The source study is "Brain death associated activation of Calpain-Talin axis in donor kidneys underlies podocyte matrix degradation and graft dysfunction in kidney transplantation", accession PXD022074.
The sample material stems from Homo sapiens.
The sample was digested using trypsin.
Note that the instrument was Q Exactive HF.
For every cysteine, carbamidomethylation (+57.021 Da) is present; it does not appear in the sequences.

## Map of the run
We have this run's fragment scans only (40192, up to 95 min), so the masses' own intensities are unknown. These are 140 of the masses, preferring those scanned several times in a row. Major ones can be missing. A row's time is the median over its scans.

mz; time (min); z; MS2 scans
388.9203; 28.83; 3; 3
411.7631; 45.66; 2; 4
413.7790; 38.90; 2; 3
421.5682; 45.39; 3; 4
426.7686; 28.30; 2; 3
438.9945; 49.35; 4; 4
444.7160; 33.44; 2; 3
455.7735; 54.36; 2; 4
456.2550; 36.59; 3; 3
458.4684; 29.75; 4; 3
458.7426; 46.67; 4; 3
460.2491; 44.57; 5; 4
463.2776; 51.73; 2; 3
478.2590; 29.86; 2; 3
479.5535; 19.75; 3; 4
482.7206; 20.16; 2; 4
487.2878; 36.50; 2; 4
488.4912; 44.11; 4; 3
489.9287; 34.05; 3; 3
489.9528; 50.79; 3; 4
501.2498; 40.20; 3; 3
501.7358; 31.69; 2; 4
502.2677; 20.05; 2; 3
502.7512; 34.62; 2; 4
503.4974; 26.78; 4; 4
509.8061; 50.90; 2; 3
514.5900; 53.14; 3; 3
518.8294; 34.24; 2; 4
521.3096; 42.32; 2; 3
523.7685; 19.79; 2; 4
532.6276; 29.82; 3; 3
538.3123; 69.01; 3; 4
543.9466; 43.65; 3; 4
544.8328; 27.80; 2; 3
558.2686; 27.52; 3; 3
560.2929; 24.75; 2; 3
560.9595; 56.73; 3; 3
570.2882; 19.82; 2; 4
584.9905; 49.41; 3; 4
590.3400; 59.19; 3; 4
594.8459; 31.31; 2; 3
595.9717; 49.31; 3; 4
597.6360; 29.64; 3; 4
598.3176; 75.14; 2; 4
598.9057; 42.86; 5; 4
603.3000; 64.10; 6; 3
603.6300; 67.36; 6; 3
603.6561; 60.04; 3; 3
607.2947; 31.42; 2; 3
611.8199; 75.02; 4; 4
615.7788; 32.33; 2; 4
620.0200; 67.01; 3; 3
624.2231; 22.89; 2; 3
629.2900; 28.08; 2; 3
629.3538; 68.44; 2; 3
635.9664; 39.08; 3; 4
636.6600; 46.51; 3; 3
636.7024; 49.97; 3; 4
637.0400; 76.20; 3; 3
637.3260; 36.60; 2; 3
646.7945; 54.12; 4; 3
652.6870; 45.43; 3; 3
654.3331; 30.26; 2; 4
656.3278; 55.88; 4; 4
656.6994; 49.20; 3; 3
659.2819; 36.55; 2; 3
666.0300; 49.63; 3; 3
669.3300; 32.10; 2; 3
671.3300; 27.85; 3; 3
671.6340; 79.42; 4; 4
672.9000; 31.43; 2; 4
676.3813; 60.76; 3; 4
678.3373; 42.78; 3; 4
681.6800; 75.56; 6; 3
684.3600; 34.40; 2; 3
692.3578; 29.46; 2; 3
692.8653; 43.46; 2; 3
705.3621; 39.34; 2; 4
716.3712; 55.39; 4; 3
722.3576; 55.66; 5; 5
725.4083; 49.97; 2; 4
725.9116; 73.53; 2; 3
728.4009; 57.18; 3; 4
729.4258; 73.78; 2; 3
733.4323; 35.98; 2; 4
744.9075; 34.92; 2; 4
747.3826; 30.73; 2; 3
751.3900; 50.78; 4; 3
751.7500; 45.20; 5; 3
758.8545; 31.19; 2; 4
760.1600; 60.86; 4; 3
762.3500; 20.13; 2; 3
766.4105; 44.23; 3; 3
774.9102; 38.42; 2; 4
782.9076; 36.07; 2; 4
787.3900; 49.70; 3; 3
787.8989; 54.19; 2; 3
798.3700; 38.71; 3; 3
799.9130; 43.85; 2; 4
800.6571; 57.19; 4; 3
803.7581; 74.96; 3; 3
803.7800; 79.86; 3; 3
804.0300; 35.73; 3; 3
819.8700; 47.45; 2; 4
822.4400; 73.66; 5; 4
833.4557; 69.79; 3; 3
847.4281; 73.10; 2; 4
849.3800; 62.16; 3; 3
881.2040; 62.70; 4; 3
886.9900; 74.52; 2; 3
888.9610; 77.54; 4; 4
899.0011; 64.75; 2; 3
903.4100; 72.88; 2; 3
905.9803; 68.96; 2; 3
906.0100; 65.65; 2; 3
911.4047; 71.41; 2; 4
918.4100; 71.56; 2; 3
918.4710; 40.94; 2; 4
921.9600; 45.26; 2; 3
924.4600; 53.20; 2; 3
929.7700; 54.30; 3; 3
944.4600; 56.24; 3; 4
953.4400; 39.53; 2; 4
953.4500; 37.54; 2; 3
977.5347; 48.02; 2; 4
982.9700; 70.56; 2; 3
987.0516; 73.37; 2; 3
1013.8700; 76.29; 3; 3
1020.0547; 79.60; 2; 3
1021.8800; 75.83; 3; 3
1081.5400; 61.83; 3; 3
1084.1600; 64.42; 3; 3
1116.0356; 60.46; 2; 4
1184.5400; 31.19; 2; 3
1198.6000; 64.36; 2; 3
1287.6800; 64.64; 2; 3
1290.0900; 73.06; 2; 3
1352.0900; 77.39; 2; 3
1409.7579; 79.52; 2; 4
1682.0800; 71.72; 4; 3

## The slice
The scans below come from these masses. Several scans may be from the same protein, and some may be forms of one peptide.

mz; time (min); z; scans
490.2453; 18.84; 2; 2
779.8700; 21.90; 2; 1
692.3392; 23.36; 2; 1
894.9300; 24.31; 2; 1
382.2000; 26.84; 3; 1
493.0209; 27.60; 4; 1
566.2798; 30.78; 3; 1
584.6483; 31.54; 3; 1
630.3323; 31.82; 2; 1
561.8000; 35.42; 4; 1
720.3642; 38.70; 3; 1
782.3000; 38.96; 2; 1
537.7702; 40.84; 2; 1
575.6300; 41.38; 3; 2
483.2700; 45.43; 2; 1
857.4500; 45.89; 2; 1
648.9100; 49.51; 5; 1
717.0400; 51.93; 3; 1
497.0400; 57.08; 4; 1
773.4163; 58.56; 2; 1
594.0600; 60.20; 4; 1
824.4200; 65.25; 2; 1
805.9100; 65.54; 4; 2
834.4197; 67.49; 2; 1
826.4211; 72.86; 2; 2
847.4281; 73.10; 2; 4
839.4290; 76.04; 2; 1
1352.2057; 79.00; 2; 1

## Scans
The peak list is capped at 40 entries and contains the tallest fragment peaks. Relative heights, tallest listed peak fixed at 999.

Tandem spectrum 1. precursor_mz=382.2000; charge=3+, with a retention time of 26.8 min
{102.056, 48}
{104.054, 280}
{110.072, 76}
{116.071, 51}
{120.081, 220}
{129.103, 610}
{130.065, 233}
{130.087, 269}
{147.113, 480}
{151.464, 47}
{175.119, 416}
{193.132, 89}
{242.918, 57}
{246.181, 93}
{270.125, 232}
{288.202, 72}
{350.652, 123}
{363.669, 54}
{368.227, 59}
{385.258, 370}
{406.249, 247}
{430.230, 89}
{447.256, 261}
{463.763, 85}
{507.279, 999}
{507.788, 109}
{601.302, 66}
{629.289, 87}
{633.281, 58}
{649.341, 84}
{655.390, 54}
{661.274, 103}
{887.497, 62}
Annotated peaks: 175.119 y1 +R, 288.202 y2 +L, 385.258 y3 +P, 193.132 y3(2+), 655.390 y7, 406.249 y8(2+) +R, 463.763 y9(2+) +D, 507.279 y10(2+) +S, 661.274 b7, 368.227 y3-NH3, 633.281 a7, 104.054 imm M
Peptide matches:
1. MSDRGGGVPLR | 99%

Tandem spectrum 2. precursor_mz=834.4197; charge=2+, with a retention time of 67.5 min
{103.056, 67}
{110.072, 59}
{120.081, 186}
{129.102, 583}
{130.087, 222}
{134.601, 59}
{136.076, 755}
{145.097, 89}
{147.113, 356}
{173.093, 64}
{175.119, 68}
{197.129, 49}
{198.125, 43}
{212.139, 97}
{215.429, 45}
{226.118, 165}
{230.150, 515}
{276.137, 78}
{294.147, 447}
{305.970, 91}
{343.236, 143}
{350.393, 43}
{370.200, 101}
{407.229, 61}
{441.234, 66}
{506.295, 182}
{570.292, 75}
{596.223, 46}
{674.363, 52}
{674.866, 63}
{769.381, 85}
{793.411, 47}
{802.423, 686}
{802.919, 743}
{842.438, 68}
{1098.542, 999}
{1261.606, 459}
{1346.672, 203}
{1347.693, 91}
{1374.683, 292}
Annotated peaks: 147.113 y1 +K, 294.147 y2 +M[Oxidation], 407.229 y3 +L, 570.292 y4 +Y, 506.295 y8(2+), 1098.542 b9, 1261.606 b10 +Y, 1374.683 b11 +L, 129.102 y1-H2O, 130.087 y1-NH3, 230.150 y2-CH4SO, 276.137 y2-H2O, 343.236 y3-CH4SO, 120.081 imm F, 136.076 imm Y
Peptide matches:
1. CFVSYVRSVYLM[Oxidation]K | 90%

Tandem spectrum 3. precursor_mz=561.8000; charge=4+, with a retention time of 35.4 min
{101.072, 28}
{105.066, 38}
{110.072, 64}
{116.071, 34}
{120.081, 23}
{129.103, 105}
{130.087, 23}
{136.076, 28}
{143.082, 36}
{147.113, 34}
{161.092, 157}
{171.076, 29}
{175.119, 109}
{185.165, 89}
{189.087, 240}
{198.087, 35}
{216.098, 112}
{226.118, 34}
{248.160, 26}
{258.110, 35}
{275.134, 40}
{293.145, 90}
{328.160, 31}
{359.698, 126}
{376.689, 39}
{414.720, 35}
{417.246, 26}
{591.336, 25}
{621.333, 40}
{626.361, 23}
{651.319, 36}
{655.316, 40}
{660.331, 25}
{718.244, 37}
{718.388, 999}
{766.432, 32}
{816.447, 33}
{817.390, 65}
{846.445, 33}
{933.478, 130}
Annotated peaks: -
Peptide matches: not identified

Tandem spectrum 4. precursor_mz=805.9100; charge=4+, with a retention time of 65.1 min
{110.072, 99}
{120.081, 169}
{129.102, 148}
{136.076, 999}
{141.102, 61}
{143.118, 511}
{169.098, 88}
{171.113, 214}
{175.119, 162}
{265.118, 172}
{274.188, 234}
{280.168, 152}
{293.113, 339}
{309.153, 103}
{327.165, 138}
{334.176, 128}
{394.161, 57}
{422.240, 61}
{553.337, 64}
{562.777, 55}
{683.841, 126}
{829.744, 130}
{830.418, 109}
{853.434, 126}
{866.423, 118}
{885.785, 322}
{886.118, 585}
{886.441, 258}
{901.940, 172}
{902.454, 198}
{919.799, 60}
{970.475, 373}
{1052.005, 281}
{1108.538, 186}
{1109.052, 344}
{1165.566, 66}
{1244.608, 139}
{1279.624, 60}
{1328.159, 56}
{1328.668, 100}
Annotated peaks: -
Peptide matches: no reliable match

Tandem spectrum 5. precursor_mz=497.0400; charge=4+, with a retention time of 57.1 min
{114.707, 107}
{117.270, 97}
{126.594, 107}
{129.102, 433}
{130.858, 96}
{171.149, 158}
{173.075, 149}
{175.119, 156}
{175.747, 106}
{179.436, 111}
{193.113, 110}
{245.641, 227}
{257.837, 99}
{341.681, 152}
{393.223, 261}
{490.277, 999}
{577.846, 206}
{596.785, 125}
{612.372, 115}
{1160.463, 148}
Annotated peaks: 175.119 y1 +R, 393.223 y3 +AF, 490.277 y4 +P, 245.641 y4(2+), 612.372 b6, 577.846 b11(2+), 171.149 a2
Peptide matches:
1. VVLKGDVSLKDIIDPAFR | 90%

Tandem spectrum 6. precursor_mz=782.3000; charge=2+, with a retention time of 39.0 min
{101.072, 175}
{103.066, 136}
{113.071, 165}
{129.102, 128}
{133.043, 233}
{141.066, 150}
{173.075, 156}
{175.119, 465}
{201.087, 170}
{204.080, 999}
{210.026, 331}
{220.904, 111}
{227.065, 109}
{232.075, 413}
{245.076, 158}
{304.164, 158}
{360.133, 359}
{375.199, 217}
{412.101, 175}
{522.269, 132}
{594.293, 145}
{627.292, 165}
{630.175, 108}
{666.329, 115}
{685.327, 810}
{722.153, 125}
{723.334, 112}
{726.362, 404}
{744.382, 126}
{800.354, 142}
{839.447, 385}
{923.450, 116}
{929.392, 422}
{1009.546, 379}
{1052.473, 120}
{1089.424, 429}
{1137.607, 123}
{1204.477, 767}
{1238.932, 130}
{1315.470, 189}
Annotated peaks: 175.119 y1 +R, 304.164 y2 +E, 375.199 y3 +A, 522.269 y4 +F, 685.327 y5 +Y, 800.354 y6 +D, 929.392 y7 +E, 1089.424 y8 +C, 1204.477 y9 +D, 232.075 b2 +CA, 360.133 b3 +Q, 1315.470 y10-NH3, 133.043 a1, 204.080 a2, 201.087 int(AE), 227.065 int(ED-H2O), 245.076 int(ED), 101.072 imm Q
Peptide matches:
1. CAQDCEDYFAER | 90%

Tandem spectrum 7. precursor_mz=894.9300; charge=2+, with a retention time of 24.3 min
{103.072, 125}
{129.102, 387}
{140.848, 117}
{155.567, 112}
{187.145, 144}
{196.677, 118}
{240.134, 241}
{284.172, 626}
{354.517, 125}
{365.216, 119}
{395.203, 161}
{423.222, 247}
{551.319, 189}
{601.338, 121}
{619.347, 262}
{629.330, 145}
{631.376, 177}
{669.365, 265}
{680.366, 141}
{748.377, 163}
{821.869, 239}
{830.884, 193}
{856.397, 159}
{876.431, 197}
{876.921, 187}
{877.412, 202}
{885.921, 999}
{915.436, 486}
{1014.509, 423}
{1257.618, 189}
Annotated peaks: 284.172 y2 +HK, 669.365 y5 +QKE, 915.436 y7 +MD, 1014.509 y8 +V, 1257.618 y10 +DK, 821.869 b14(2+), 129.102 y1-H2O, 395.203 y3-H2O, 856.397 b8-H2O, 885.921 prec-H2O(2+)
Peptide matches:
1. ESESVDKVMDQKEHK | 90%

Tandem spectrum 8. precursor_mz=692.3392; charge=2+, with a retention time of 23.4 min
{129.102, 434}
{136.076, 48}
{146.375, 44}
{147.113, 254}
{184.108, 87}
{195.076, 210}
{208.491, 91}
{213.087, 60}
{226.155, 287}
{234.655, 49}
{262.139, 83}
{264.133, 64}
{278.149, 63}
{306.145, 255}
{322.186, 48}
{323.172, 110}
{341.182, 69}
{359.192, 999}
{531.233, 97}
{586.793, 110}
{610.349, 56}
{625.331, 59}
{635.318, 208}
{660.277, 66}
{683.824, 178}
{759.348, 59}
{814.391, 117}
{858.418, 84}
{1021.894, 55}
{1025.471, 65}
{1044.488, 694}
Annotated peaks: 147.113 y1 +K, 262.139 y2 +D, 359.192 y3 +P, 531.233 y5 +GD, 660.277 y6 +E, 759.348 y7 +V, 858.418 y8 +V, 1044.488 y10 +GE, 586.793 y11(2+) +K, 635.318 y12(2+) +P, 625.331 b6, 129.102 y1-H2O, 341.182 y3-H2O, 195.076 b2-NH3, 322.186 b3-H2O, 323.172 b3-NH3, 184.108 a2, 683.824 prec-NH3(2+), 213.087 int(DP), 226.155 int(PK)
Peptide matches:
1. NPKGEVVEGDPDK | 99%

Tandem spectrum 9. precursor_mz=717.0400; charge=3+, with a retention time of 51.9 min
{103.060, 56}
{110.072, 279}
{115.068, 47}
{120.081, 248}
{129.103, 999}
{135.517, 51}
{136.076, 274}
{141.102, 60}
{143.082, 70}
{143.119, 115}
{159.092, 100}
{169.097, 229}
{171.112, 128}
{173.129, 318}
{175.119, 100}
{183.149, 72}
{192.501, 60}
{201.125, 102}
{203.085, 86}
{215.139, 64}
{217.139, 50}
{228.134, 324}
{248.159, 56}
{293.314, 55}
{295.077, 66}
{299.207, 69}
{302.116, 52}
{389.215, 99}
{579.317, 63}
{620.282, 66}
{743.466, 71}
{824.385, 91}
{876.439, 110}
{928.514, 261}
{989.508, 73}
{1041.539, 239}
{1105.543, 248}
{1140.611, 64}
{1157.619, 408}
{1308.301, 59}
Annotated peaks: -
Peptide matches: not identified

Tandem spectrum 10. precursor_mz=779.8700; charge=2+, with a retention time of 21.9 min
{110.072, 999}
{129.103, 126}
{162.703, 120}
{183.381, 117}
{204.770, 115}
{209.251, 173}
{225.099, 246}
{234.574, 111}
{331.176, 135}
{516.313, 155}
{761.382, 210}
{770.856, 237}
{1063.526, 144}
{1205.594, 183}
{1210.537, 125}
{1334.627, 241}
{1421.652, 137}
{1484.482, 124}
Annotated peaks: 1063.526 y8, 1205.594 y10 +AA, 1334.627 y11 +E, 1421.652 y12 +S, 225.099 b2 +HS, 1210.537 b11, 129.103 y1-H2O, 331.176 y2-H2O, 770.856 prec-H2O(2+), 110.072 imm H
Peptide matches:
1. HSEAATAQREEW[Oxidation]K | 40%

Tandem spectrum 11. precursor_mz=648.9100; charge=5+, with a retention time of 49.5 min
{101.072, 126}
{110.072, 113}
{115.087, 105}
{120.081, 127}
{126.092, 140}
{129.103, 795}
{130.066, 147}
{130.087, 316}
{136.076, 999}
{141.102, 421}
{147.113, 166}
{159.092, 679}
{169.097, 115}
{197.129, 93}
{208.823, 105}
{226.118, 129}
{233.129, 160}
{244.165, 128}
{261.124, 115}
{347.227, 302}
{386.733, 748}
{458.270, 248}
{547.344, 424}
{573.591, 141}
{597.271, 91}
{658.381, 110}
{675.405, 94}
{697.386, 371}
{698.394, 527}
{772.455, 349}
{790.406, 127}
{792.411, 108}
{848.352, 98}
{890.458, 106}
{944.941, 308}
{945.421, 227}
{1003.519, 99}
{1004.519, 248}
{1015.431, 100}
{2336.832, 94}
Annotated peaks: 147.113 y1 +K, 347.227 y3 +SL, 547.344 y5 +SI, 675.405 y6 +Q, 772.455 y7 +P, 386.733 y7(2+), 169.097 b2 +AP, 597.271 b15(3+), 944.941 b16(2+) +V, 129.103 y1-H2O, 130.087 y1-NH3, 658.381 y6-NH3, 141.102 a2, 226.118 int(PQ), 233.129 int(PY-CO), 261.124 int(PY), 101.072 imm Q, 110.072 imm H, 120.081 imm F, 136.076 imm Y, 159.092 imm W
Peptide matches:
1. APYYNYKDPAGHFHQVWYDN[Deamidated]PQSISLK at M+1 | 45%
2. APYYNYKDPAGHFHQVWYDNPQSISLK at M+2 | 25%
3. APYYN[Deamidated]YKDPAGHFHQVWYDNPQSISLK at M+1 | 10%

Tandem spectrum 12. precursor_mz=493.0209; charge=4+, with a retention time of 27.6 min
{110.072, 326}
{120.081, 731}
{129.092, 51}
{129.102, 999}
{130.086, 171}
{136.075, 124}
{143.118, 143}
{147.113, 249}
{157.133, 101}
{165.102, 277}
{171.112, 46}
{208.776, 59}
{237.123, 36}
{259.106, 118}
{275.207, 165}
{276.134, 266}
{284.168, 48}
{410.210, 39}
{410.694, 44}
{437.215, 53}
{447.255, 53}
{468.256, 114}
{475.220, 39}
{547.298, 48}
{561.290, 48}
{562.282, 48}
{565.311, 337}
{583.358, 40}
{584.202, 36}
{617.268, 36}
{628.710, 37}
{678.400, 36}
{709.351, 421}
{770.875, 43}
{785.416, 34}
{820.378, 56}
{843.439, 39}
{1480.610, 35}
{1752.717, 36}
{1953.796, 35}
Annotated peaks: 147.113 y1 +K, 284.168 y2 +H, 468.256 y4 +PS, 565.311 y5 +P, 678.400 y6 +L, 171.112 b2 +VA, 583.358 b6, 843.439 b16(2+), 129.102 y1-H2O, 130.086 y1-NH3, 547.298 y5-H2O, 770.875 y14-NH3(2+), 143.118 a2, 110.072 imm H
Peptide matches:
1. VALKGNIETNHNLPPSHK | 90%

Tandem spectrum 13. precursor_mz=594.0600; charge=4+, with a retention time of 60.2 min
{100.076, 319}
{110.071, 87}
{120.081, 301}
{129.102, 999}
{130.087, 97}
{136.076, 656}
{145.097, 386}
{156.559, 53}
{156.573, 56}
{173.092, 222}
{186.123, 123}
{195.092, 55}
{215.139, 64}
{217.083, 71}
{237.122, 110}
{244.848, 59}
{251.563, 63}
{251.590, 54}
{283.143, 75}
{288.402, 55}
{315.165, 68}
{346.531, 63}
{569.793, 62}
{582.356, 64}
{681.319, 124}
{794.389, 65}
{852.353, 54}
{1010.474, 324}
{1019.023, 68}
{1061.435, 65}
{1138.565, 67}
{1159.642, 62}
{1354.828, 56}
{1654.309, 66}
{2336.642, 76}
Annotated peaks: 681.319 y6, 794.389 y7 +L, 1010.474 y9 +SE, 1138.565 y10 +K, 569.793 y10(2+), 173.092 b2 +AT, 129.102 y1-H2O, 130.087 y1-NH3, 145.097 a2, 186.123 int(GK), 217.083 int(SE), 315.165 int(GKE), 120.081 imm F, 136.076 imm Y
Peptide matches:
1. ATYGKELEEVLKSELSGNFEK at M+2 | 90%

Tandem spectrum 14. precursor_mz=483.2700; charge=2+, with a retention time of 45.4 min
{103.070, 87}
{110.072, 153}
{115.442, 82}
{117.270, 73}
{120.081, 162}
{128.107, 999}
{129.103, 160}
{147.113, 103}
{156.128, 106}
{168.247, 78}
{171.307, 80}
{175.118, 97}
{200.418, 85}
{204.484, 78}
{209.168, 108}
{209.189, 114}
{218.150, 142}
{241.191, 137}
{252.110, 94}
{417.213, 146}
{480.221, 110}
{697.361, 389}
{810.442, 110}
Annotated peaks: -
Peptide matches: none found

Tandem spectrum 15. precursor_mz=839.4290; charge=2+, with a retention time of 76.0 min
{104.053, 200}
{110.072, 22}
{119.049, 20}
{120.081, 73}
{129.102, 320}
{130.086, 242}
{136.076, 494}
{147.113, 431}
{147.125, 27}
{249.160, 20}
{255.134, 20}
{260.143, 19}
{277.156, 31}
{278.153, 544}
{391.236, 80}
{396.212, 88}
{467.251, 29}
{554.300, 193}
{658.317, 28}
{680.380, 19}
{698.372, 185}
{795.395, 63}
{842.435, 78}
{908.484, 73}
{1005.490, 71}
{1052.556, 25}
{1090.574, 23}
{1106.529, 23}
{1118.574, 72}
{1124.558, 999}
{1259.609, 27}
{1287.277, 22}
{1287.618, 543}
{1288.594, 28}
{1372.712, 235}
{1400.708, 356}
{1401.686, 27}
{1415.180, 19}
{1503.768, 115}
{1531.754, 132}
Annotated peaks: 147.113 y1 +K, 278.153 y2 +M, 391.236 y3 +L, 554.300 y4 +Y, 1124.558 b9, 1287.618 b10 +Y, 1400.708 b11 +L, 1531.754 b12 +M, 129.102 y1-H2O, 130.086 y1-NH3, 260.143 y2-H2O, 1372.712 a11, 249.160 int(YL-CO), 277.156 int(YL), 104.053 imm M, 120.081 imm F, 136.076 imm Y
Peptide matches:
1. [Delta:H(2)C(2)]-CFVSYVRSVYLMK | 30%

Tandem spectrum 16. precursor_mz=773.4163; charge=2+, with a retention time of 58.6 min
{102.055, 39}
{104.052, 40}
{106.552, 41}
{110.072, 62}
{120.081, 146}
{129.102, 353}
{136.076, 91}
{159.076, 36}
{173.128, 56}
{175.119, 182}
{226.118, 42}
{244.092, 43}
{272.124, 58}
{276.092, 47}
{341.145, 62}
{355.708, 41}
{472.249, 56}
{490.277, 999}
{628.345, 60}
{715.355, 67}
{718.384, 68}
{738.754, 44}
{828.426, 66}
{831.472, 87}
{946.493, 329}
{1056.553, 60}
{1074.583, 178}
Annotated peaks: 175.119 y1 +R, 490.277 y4 +PAF, 718.384 y6 +ID, 831.472 y7 +I, 946.493 y8 +D, 1074.583 y9 +K, 272.124 b3 +GDV, 472.249 b5 +SL, 715.355 b7 +KD, 1056.553 b10 +IID, 341.145 b4-H2O, 120.081 imm F
Peptide matches:
1. GDVSLKDIIDPAFR | 99%

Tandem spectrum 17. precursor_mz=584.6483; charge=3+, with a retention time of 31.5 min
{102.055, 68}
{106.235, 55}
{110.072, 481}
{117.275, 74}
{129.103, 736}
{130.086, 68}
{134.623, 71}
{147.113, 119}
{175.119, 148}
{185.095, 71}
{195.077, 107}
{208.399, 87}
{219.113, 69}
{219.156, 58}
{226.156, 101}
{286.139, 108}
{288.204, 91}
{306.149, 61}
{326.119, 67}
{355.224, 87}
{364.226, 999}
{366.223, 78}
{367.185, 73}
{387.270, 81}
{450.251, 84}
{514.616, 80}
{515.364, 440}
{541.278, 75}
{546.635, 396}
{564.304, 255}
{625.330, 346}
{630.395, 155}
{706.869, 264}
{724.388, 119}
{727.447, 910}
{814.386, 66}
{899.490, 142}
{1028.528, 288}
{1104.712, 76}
Against scan 8, the neutral mass is about 368.26 Da heavier. Shared peaks include that scan's b6. Moved by the same mass: scan 8's y1 to 515.364 (y4 here), y2 to 630.395 (y5 here), y3 to 727.447 (y6 here), y5 to 899.490 (y8 here), y6 to 1028.528 (y9 here).
Annotated peaks: 175.119 y1 +R, 288.204 y2 +L, 387.270 y3 +V, 515.364 y4 +K, 630.395 y5 +D, 727.447 y6 +P, 364.226 y6(2+), 899.490 y8 +GD, 450.251 y8(2+), 1028.528 y9 +E, 564.304 y10(2+) +V, 706.869 y13(2+) +GEV, 546.635 y15(3+) +PK, 625.330 b6, 724.388 b7 +V, 355.224 y6-H2O(2+), 195.077 b2-NH3, 226.156 int(PK), 286.139 int(GEV), 102.055 imm E
Peptide matches:
1. NPKGEVVEGDPDKVLR | 99%

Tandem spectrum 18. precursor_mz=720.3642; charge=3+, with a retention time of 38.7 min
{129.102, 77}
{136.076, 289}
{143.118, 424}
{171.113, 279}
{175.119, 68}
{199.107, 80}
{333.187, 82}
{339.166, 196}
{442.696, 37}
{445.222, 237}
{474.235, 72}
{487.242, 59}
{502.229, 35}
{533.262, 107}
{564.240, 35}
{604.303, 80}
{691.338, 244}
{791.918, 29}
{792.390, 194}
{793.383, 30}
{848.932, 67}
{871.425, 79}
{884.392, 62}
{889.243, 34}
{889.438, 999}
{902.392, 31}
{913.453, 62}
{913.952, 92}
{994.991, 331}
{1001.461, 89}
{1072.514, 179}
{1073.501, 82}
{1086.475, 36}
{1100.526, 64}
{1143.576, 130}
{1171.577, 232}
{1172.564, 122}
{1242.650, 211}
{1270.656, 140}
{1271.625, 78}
Annotated peaks: 175.119 y1 +R, 333.187 y3 +AS, 533.262 y5 +AE, 604.303 y6 +A, 691.338 y7 +S, 792.390 y8 +T, 889.438 y9 +P, 445.222 y9(2+), 848.932 y17(2+), 913.453 y18(2+) +E, 994.991 y19(2+) +Y, 171.113 b2 +AV, 1072.514 b10, 1171.577 b11 +V, 1270.656 b12 +V, 913.952 b18(2+), 871.425 y9-H2O, 143.118 a2, 1143.576 a11, 1242.650 a12, 199.107 int(PT), 339.166 int(PPGS), 564.240 int(YEDR), 136.076 imm Y
Peptide matches:
1. AVYEDRPPGSVVPTSAAEASR | 99%

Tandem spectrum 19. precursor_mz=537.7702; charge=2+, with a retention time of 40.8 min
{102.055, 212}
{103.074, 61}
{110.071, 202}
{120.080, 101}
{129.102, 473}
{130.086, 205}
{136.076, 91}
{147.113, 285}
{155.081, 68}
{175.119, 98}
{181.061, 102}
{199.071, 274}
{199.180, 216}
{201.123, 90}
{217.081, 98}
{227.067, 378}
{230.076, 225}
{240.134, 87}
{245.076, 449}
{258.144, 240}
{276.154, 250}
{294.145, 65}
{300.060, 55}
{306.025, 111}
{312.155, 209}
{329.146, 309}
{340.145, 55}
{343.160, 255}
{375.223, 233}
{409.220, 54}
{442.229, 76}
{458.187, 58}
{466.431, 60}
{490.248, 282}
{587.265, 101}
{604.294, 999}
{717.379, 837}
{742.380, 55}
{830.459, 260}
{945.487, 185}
Annotated peaks: 147.113 y1 +K, 276.154 y2 +E, 375.223 y3 +V, 490.248 y4 +D, 604.294 y5 +N, 717.379 y6 +I, 830.459 y7 +I, 945.487 y8 +D, 245.076 b2 +ED, 129.102 y1-H2O, 130.086 y1-NH3, 258.144 y2-H2O, 587.265 y5-NH3, 227.067 b2-H2O, 102.055 a1, 217.081 a2, 230.076 int(ND), 329.146 int(NDV), 343.160 int(IND), 442.229 int(INDV), 458.187 int(NDVE)
Peptide matches:
1. EDIINDVEK | 99%

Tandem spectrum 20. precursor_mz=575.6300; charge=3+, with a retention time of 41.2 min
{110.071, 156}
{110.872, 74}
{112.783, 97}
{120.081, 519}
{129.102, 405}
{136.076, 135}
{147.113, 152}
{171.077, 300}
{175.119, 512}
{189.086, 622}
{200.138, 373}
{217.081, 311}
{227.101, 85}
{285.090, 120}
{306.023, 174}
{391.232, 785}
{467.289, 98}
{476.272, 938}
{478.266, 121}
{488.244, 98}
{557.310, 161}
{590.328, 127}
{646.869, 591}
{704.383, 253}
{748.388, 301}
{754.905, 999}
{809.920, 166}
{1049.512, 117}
Annotated peaks: 175.119 y1 +R, 476.272 y7(2+), 590.328 y9(2+) +LD, 646.869 y10(2+) +L, 704.383 y11(2+) +D, 754.905 y12(2+) +T, 217.081 b2 +SE, 189.086 a2, 136.076 imm Y
Peptide matches:
1. SETDLLDIRSEYKR | 90%

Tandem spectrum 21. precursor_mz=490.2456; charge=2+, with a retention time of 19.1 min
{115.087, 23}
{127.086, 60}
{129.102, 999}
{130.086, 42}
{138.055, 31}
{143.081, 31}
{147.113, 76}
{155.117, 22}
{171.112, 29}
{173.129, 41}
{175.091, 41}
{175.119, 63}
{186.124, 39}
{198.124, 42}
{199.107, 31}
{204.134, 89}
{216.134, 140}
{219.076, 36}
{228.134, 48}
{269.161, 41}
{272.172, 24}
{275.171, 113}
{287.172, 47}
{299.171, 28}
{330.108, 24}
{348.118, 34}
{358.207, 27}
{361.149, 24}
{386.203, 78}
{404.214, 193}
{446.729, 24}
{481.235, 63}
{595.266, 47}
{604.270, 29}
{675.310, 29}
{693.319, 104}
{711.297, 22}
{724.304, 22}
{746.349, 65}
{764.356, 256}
Annotated peaks: 147.113 y1 +K, 275.171 y2 +Q, 693.319 y6, 764.356 y7 +A, 216.134 b2 +KS, 287.172 b3 +A, 129.102 y1-H2O, 130.086 y1-NH3, 675.310 y6-H2O, 746.349 y7-H2O, 198.124 b2-H2O, 199.107 b2-NH3, 269.161 b3-H2O, 481.235 prec-H2O(2+)
Peptide matches:
1. KSAEMASQK | 65%
2. KASEMASQK | 10%

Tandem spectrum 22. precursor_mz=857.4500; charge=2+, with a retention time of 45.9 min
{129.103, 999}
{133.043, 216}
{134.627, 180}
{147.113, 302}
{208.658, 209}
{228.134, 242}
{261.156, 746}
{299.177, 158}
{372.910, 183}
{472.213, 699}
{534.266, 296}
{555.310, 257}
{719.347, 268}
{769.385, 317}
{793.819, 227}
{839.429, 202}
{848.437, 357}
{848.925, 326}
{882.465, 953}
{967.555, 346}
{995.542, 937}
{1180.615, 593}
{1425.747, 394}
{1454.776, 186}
Annotated peaks: 147.113 y1 +K, 261.156 y2 +N, 534.266 y4 +CL, 719.347 y6 +NA, 472.213 b4, 769.385 b7 +PSL, 882.465 b8 +L, 995.542 b9 +I, 555.310 b10(2+) +N, 1180.615 b11 +A, 129.103 y1-H2O, 967.555 a9, 848.437 prec-H2O(2+), 848.925 prec-NH3(2+), 228.134 int(IN), 133.043 imm C(cam)
Peptide matches:
1. EARDPSLLINACLNK | 99%

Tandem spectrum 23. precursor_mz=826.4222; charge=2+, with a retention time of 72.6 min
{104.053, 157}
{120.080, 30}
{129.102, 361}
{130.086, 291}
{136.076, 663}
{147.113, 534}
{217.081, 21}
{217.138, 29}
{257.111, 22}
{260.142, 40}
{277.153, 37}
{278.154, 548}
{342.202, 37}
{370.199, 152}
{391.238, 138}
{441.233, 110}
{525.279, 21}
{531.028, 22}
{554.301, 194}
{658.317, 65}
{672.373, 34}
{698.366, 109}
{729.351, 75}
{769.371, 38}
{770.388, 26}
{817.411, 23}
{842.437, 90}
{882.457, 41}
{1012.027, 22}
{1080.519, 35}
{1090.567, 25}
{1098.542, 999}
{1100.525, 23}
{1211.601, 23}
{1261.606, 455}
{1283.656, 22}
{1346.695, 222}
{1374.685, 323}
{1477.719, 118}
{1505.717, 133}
Compared with scan 2, the neutral mass is about 16.00 Da lighter. Shared peaks include that scan's b9, b10, b11 and y1. Shifted by that mass: that scan's y2 to 278.154, y3 to 391.238, y4 to 554.301.
Annotated peaks: 147.113 y1 +K, 278.154 y2 +M, 391.238 y3 +L, 554.301 y4 +Y, 1098.542 b9, 1261.606 b10 +Y, 1374.685 b11 +L, 1505.717 b12 +M, 129.102 y1-H2O, 130.086 y1-NH3, 260.142 y2-H2O, 1346.695 a11, 817.411 prec-H2O(2+), 277.153 int(YL), 104.053 imm M, 120.080 imm F, 136.076 imm Y
Peptide matches:
1. CFVSYVRSVYLMK | 90%

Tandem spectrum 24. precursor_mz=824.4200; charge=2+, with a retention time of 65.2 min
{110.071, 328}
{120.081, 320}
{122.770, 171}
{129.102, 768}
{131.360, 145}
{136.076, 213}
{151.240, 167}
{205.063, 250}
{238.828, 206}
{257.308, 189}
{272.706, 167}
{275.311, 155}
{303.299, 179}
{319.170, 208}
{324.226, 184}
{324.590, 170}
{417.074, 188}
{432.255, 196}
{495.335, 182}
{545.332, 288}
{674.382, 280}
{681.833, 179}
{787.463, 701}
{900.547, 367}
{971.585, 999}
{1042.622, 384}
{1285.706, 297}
Annotated peaks: 319.170 y3 +SGR, 432.255 y4 +L, 545.332 y5 +I, 674.382 y6 +E, 787.463 y7 +I, 900.547 y8 +I, 971.585 y9 +A, 1042.622 y10 +A, 1285.706 y12 +NE, 205.063 b2 +GM[Oxidation]
Peptide matches:
1. GM[Oxidation]GTNEAAIIEILSGR | 99%

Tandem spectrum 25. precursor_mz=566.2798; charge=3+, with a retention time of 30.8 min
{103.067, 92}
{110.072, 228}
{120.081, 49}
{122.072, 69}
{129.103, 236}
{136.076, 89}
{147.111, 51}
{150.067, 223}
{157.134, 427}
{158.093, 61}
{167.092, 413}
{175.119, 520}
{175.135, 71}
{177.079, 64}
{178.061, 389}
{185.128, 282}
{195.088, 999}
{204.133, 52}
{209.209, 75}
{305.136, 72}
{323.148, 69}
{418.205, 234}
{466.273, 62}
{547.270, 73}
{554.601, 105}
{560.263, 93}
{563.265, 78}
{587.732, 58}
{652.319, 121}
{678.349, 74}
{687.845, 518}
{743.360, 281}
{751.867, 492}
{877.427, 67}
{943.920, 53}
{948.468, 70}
Annotated peaks: 175.119 y1 +R, 418.205 y3 +QD, 560.263 y9(2+), 652.319 y11(2+) +AL, 687.845 y12(2+) +A, 751.867 y13(2+) +Q, 547.270 y14(3+) +H, 195.088 b2 +GH, 323.148 b3 +Q, 158.093 y1-NH3, 743.360 y13-NH3(2+), 177.079 b2-H2O, 305.136 b3-H2O, 167.092 a2, 157.134 int(AL-CO), 185.128 int(AL), 110.072 imm H
Peptide matches:
1. GHQAALGLMERDQDR | 90%

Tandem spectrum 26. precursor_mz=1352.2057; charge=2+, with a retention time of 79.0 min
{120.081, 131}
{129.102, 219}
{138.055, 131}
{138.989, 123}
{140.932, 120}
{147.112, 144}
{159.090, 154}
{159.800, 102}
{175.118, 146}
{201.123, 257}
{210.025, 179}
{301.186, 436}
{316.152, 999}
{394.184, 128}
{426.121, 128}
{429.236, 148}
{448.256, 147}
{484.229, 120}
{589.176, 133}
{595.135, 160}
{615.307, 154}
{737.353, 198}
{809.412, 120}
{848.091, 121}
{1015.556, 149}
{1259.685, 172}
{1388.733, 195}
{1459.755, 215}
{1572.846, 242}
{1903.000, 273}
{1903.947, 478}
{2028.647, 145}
Annotated peaks: 147.112 y1 +K, 301.186 y3 +PG, 448.256 y4 +F, 1015.556 y9, 1259.685 y11 +ML, 1388.733 y12 +E, 1459.755 y13 +A, 1572.846 y14 +L, 1903.000 y17 +GCI, 201.123 b2 +SI, 316.152 b3 +D, 429.236 b4 +I, 615.307 b5 +W, 129.102 y1-H2O, 120.081 imm F, 159.090 imm W
Peptide matches:
1. SIDIWSVGCILAEMLSNRPIFPGK | 99%

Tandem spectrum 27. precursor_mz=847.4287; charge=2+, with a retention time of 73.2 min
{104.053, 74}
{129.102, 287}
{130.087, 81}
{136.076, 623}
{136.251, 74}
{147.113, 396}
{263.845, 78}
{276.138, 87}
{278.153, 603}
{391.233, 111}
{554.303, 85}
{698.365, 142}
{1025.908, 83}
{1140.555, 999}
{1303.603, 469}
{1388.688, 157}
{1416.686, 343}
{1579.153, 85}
Annotated peaks: 147.113 y1 +K, 278.153 y2 +M, 391.233 y3 +L, 554.303 y4 +Y, 1140.555 b9, 1303.603 b10 +Y, 1416.686 b11 +L, 129.102 y1-H2O, 130.087 y1-NH3, 104.053 imm M, 136.076 imm Y
Peptide matches:
1. [Acetyl]-CFVSYVRSVYLMK | 30%

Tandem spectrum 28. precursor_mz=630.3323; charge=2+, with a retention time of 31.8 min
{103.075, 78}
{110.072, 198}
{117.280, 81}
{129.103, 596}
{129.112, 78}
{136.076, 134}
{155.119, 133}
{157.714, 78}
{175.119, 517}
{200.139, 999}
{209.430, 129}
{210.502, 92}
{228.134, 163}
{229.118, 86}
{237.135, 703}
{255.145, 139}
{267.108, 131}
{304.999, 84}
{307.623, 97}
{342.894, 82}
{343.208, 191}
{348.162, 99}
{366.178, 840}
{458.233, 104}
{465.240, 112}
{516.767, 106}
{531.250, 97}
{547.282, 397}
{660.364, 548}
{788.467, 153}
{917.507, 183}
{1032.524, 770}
Annotated peaks: 175.119 y1 +R, 547.282 y5, 660.364 y6 +L, 788.467 y7 +K, 917.507 y8 +E, 1032.524 y9 +D, 516.767 y9(2+), 228.134 b2 +NI, 200.139 a2, 229.118 int(ID), 129.112 imm R
Peptide matches:
1. NIDEKLTEAAR | 99%

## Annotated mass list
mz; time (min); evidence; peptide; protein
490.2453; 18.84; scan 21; KSAEMASQK (uncertain); -
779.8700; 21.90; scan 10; HSEAATAQREEW[Oxidation]K (only a guess); HNRNPD, if the peptide is right
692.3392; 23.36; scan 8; NPKGEVVEGDPDK; TIMM44
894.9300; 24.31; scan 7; ESESVDKVMDQKEHK; HNRNPD
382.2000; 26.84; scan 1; MSDRGGGVPLR; PDK2 (or a close relative)
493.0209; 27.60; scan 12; VALKGNIETNHNLPPSHK; IDH3G
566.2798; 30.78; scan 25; GHQAALGLMERDQDR; SCRN2
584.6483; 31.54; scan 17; NPKGEVVEGDPDKVLR; TIMM44
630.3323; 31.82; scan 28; NIDEKLTEAAR; HPF1
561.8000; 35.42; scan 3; unknown; -
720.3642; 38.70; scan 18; AVYEDRPPGSVVPTSAAEASR; WDR13
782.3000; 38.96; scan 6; CAQDCEDYFAER; ANXA13
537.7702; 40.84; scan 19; EDIINDVEK; DDC
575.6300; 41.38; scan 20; SETDLLDIRSEYKR; ANXA11
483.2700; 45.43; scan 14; unknown; -
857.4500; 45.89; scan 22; EARDPSLLINACLNK; WDR13
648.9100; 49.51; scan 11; APYYNYKDPAGHFHQVWYDN[Deamidated]PQSISLK at M+1 (uncertain); CTBS
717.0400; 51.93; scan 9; unknown; -
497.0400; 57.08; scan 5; VVLKGDVSLKDIIDPAFR; CTBS
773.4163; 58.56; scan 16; GDVSLKDIIDPAFR; CTBS
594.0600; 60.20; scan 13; ATYGKELEEVLKSELSGNFEK at M+2; ANXA13
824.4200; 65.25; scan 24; GM[Oxidation]GTNEAAIIEILSGR; ANXA13
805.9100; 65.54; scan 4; unknown; -
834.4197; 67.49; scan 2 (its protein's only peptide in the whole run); CFVSYVRSVYLM[Oxidation]K; DDX10 (rests on one peptide)
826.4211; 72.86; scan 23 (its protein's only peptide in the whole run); CFVSYVRSVYLMK; DDX10 (rests on one peptide)
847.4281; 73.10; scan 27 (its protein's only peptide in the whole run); [Acetyl]-CFVSYVRSVYLMK (only a guess); DDX10, if the peptide is right (rests on one peptide)
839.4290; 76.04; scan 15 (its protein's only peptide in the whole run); [Delta:H(2)C(2)]-CFVSYVRSVYLMK (only a guess); DDX10, if the peptide is right (rests on one peptide)
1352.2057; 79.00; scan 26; SIDIWSVGCILAEMLSNRPIFPGK; MAPK1 (or a close relative)

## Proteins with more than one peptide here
- Scans 5, 11 and 16: 3 peptides of Di-N-acetylchitobiase (CTBS, Q01459). These scans cover residues 102-119 and 313-339 of its 385 residues.
- Scans 6, 13 and 24: 3 peptides of Annexin A13 (ANXA13, P27216). These scans cover residues 29-44, 58-78 and 242-253 of its 316 residues.
- Scans 8 and 17: 2 peptides of Mitochondrial import inner membrane translocase subunit TIM44 (TIMM44, O43615). These scans cover residues 403-418 of its 452 residues.
- Scans 18 and 22: 2 peptides of WD repeat-containing protein 13 (WDR13, Q9H1Z4). These scans cover residues 126-146 and 366-380 of its 485 residues.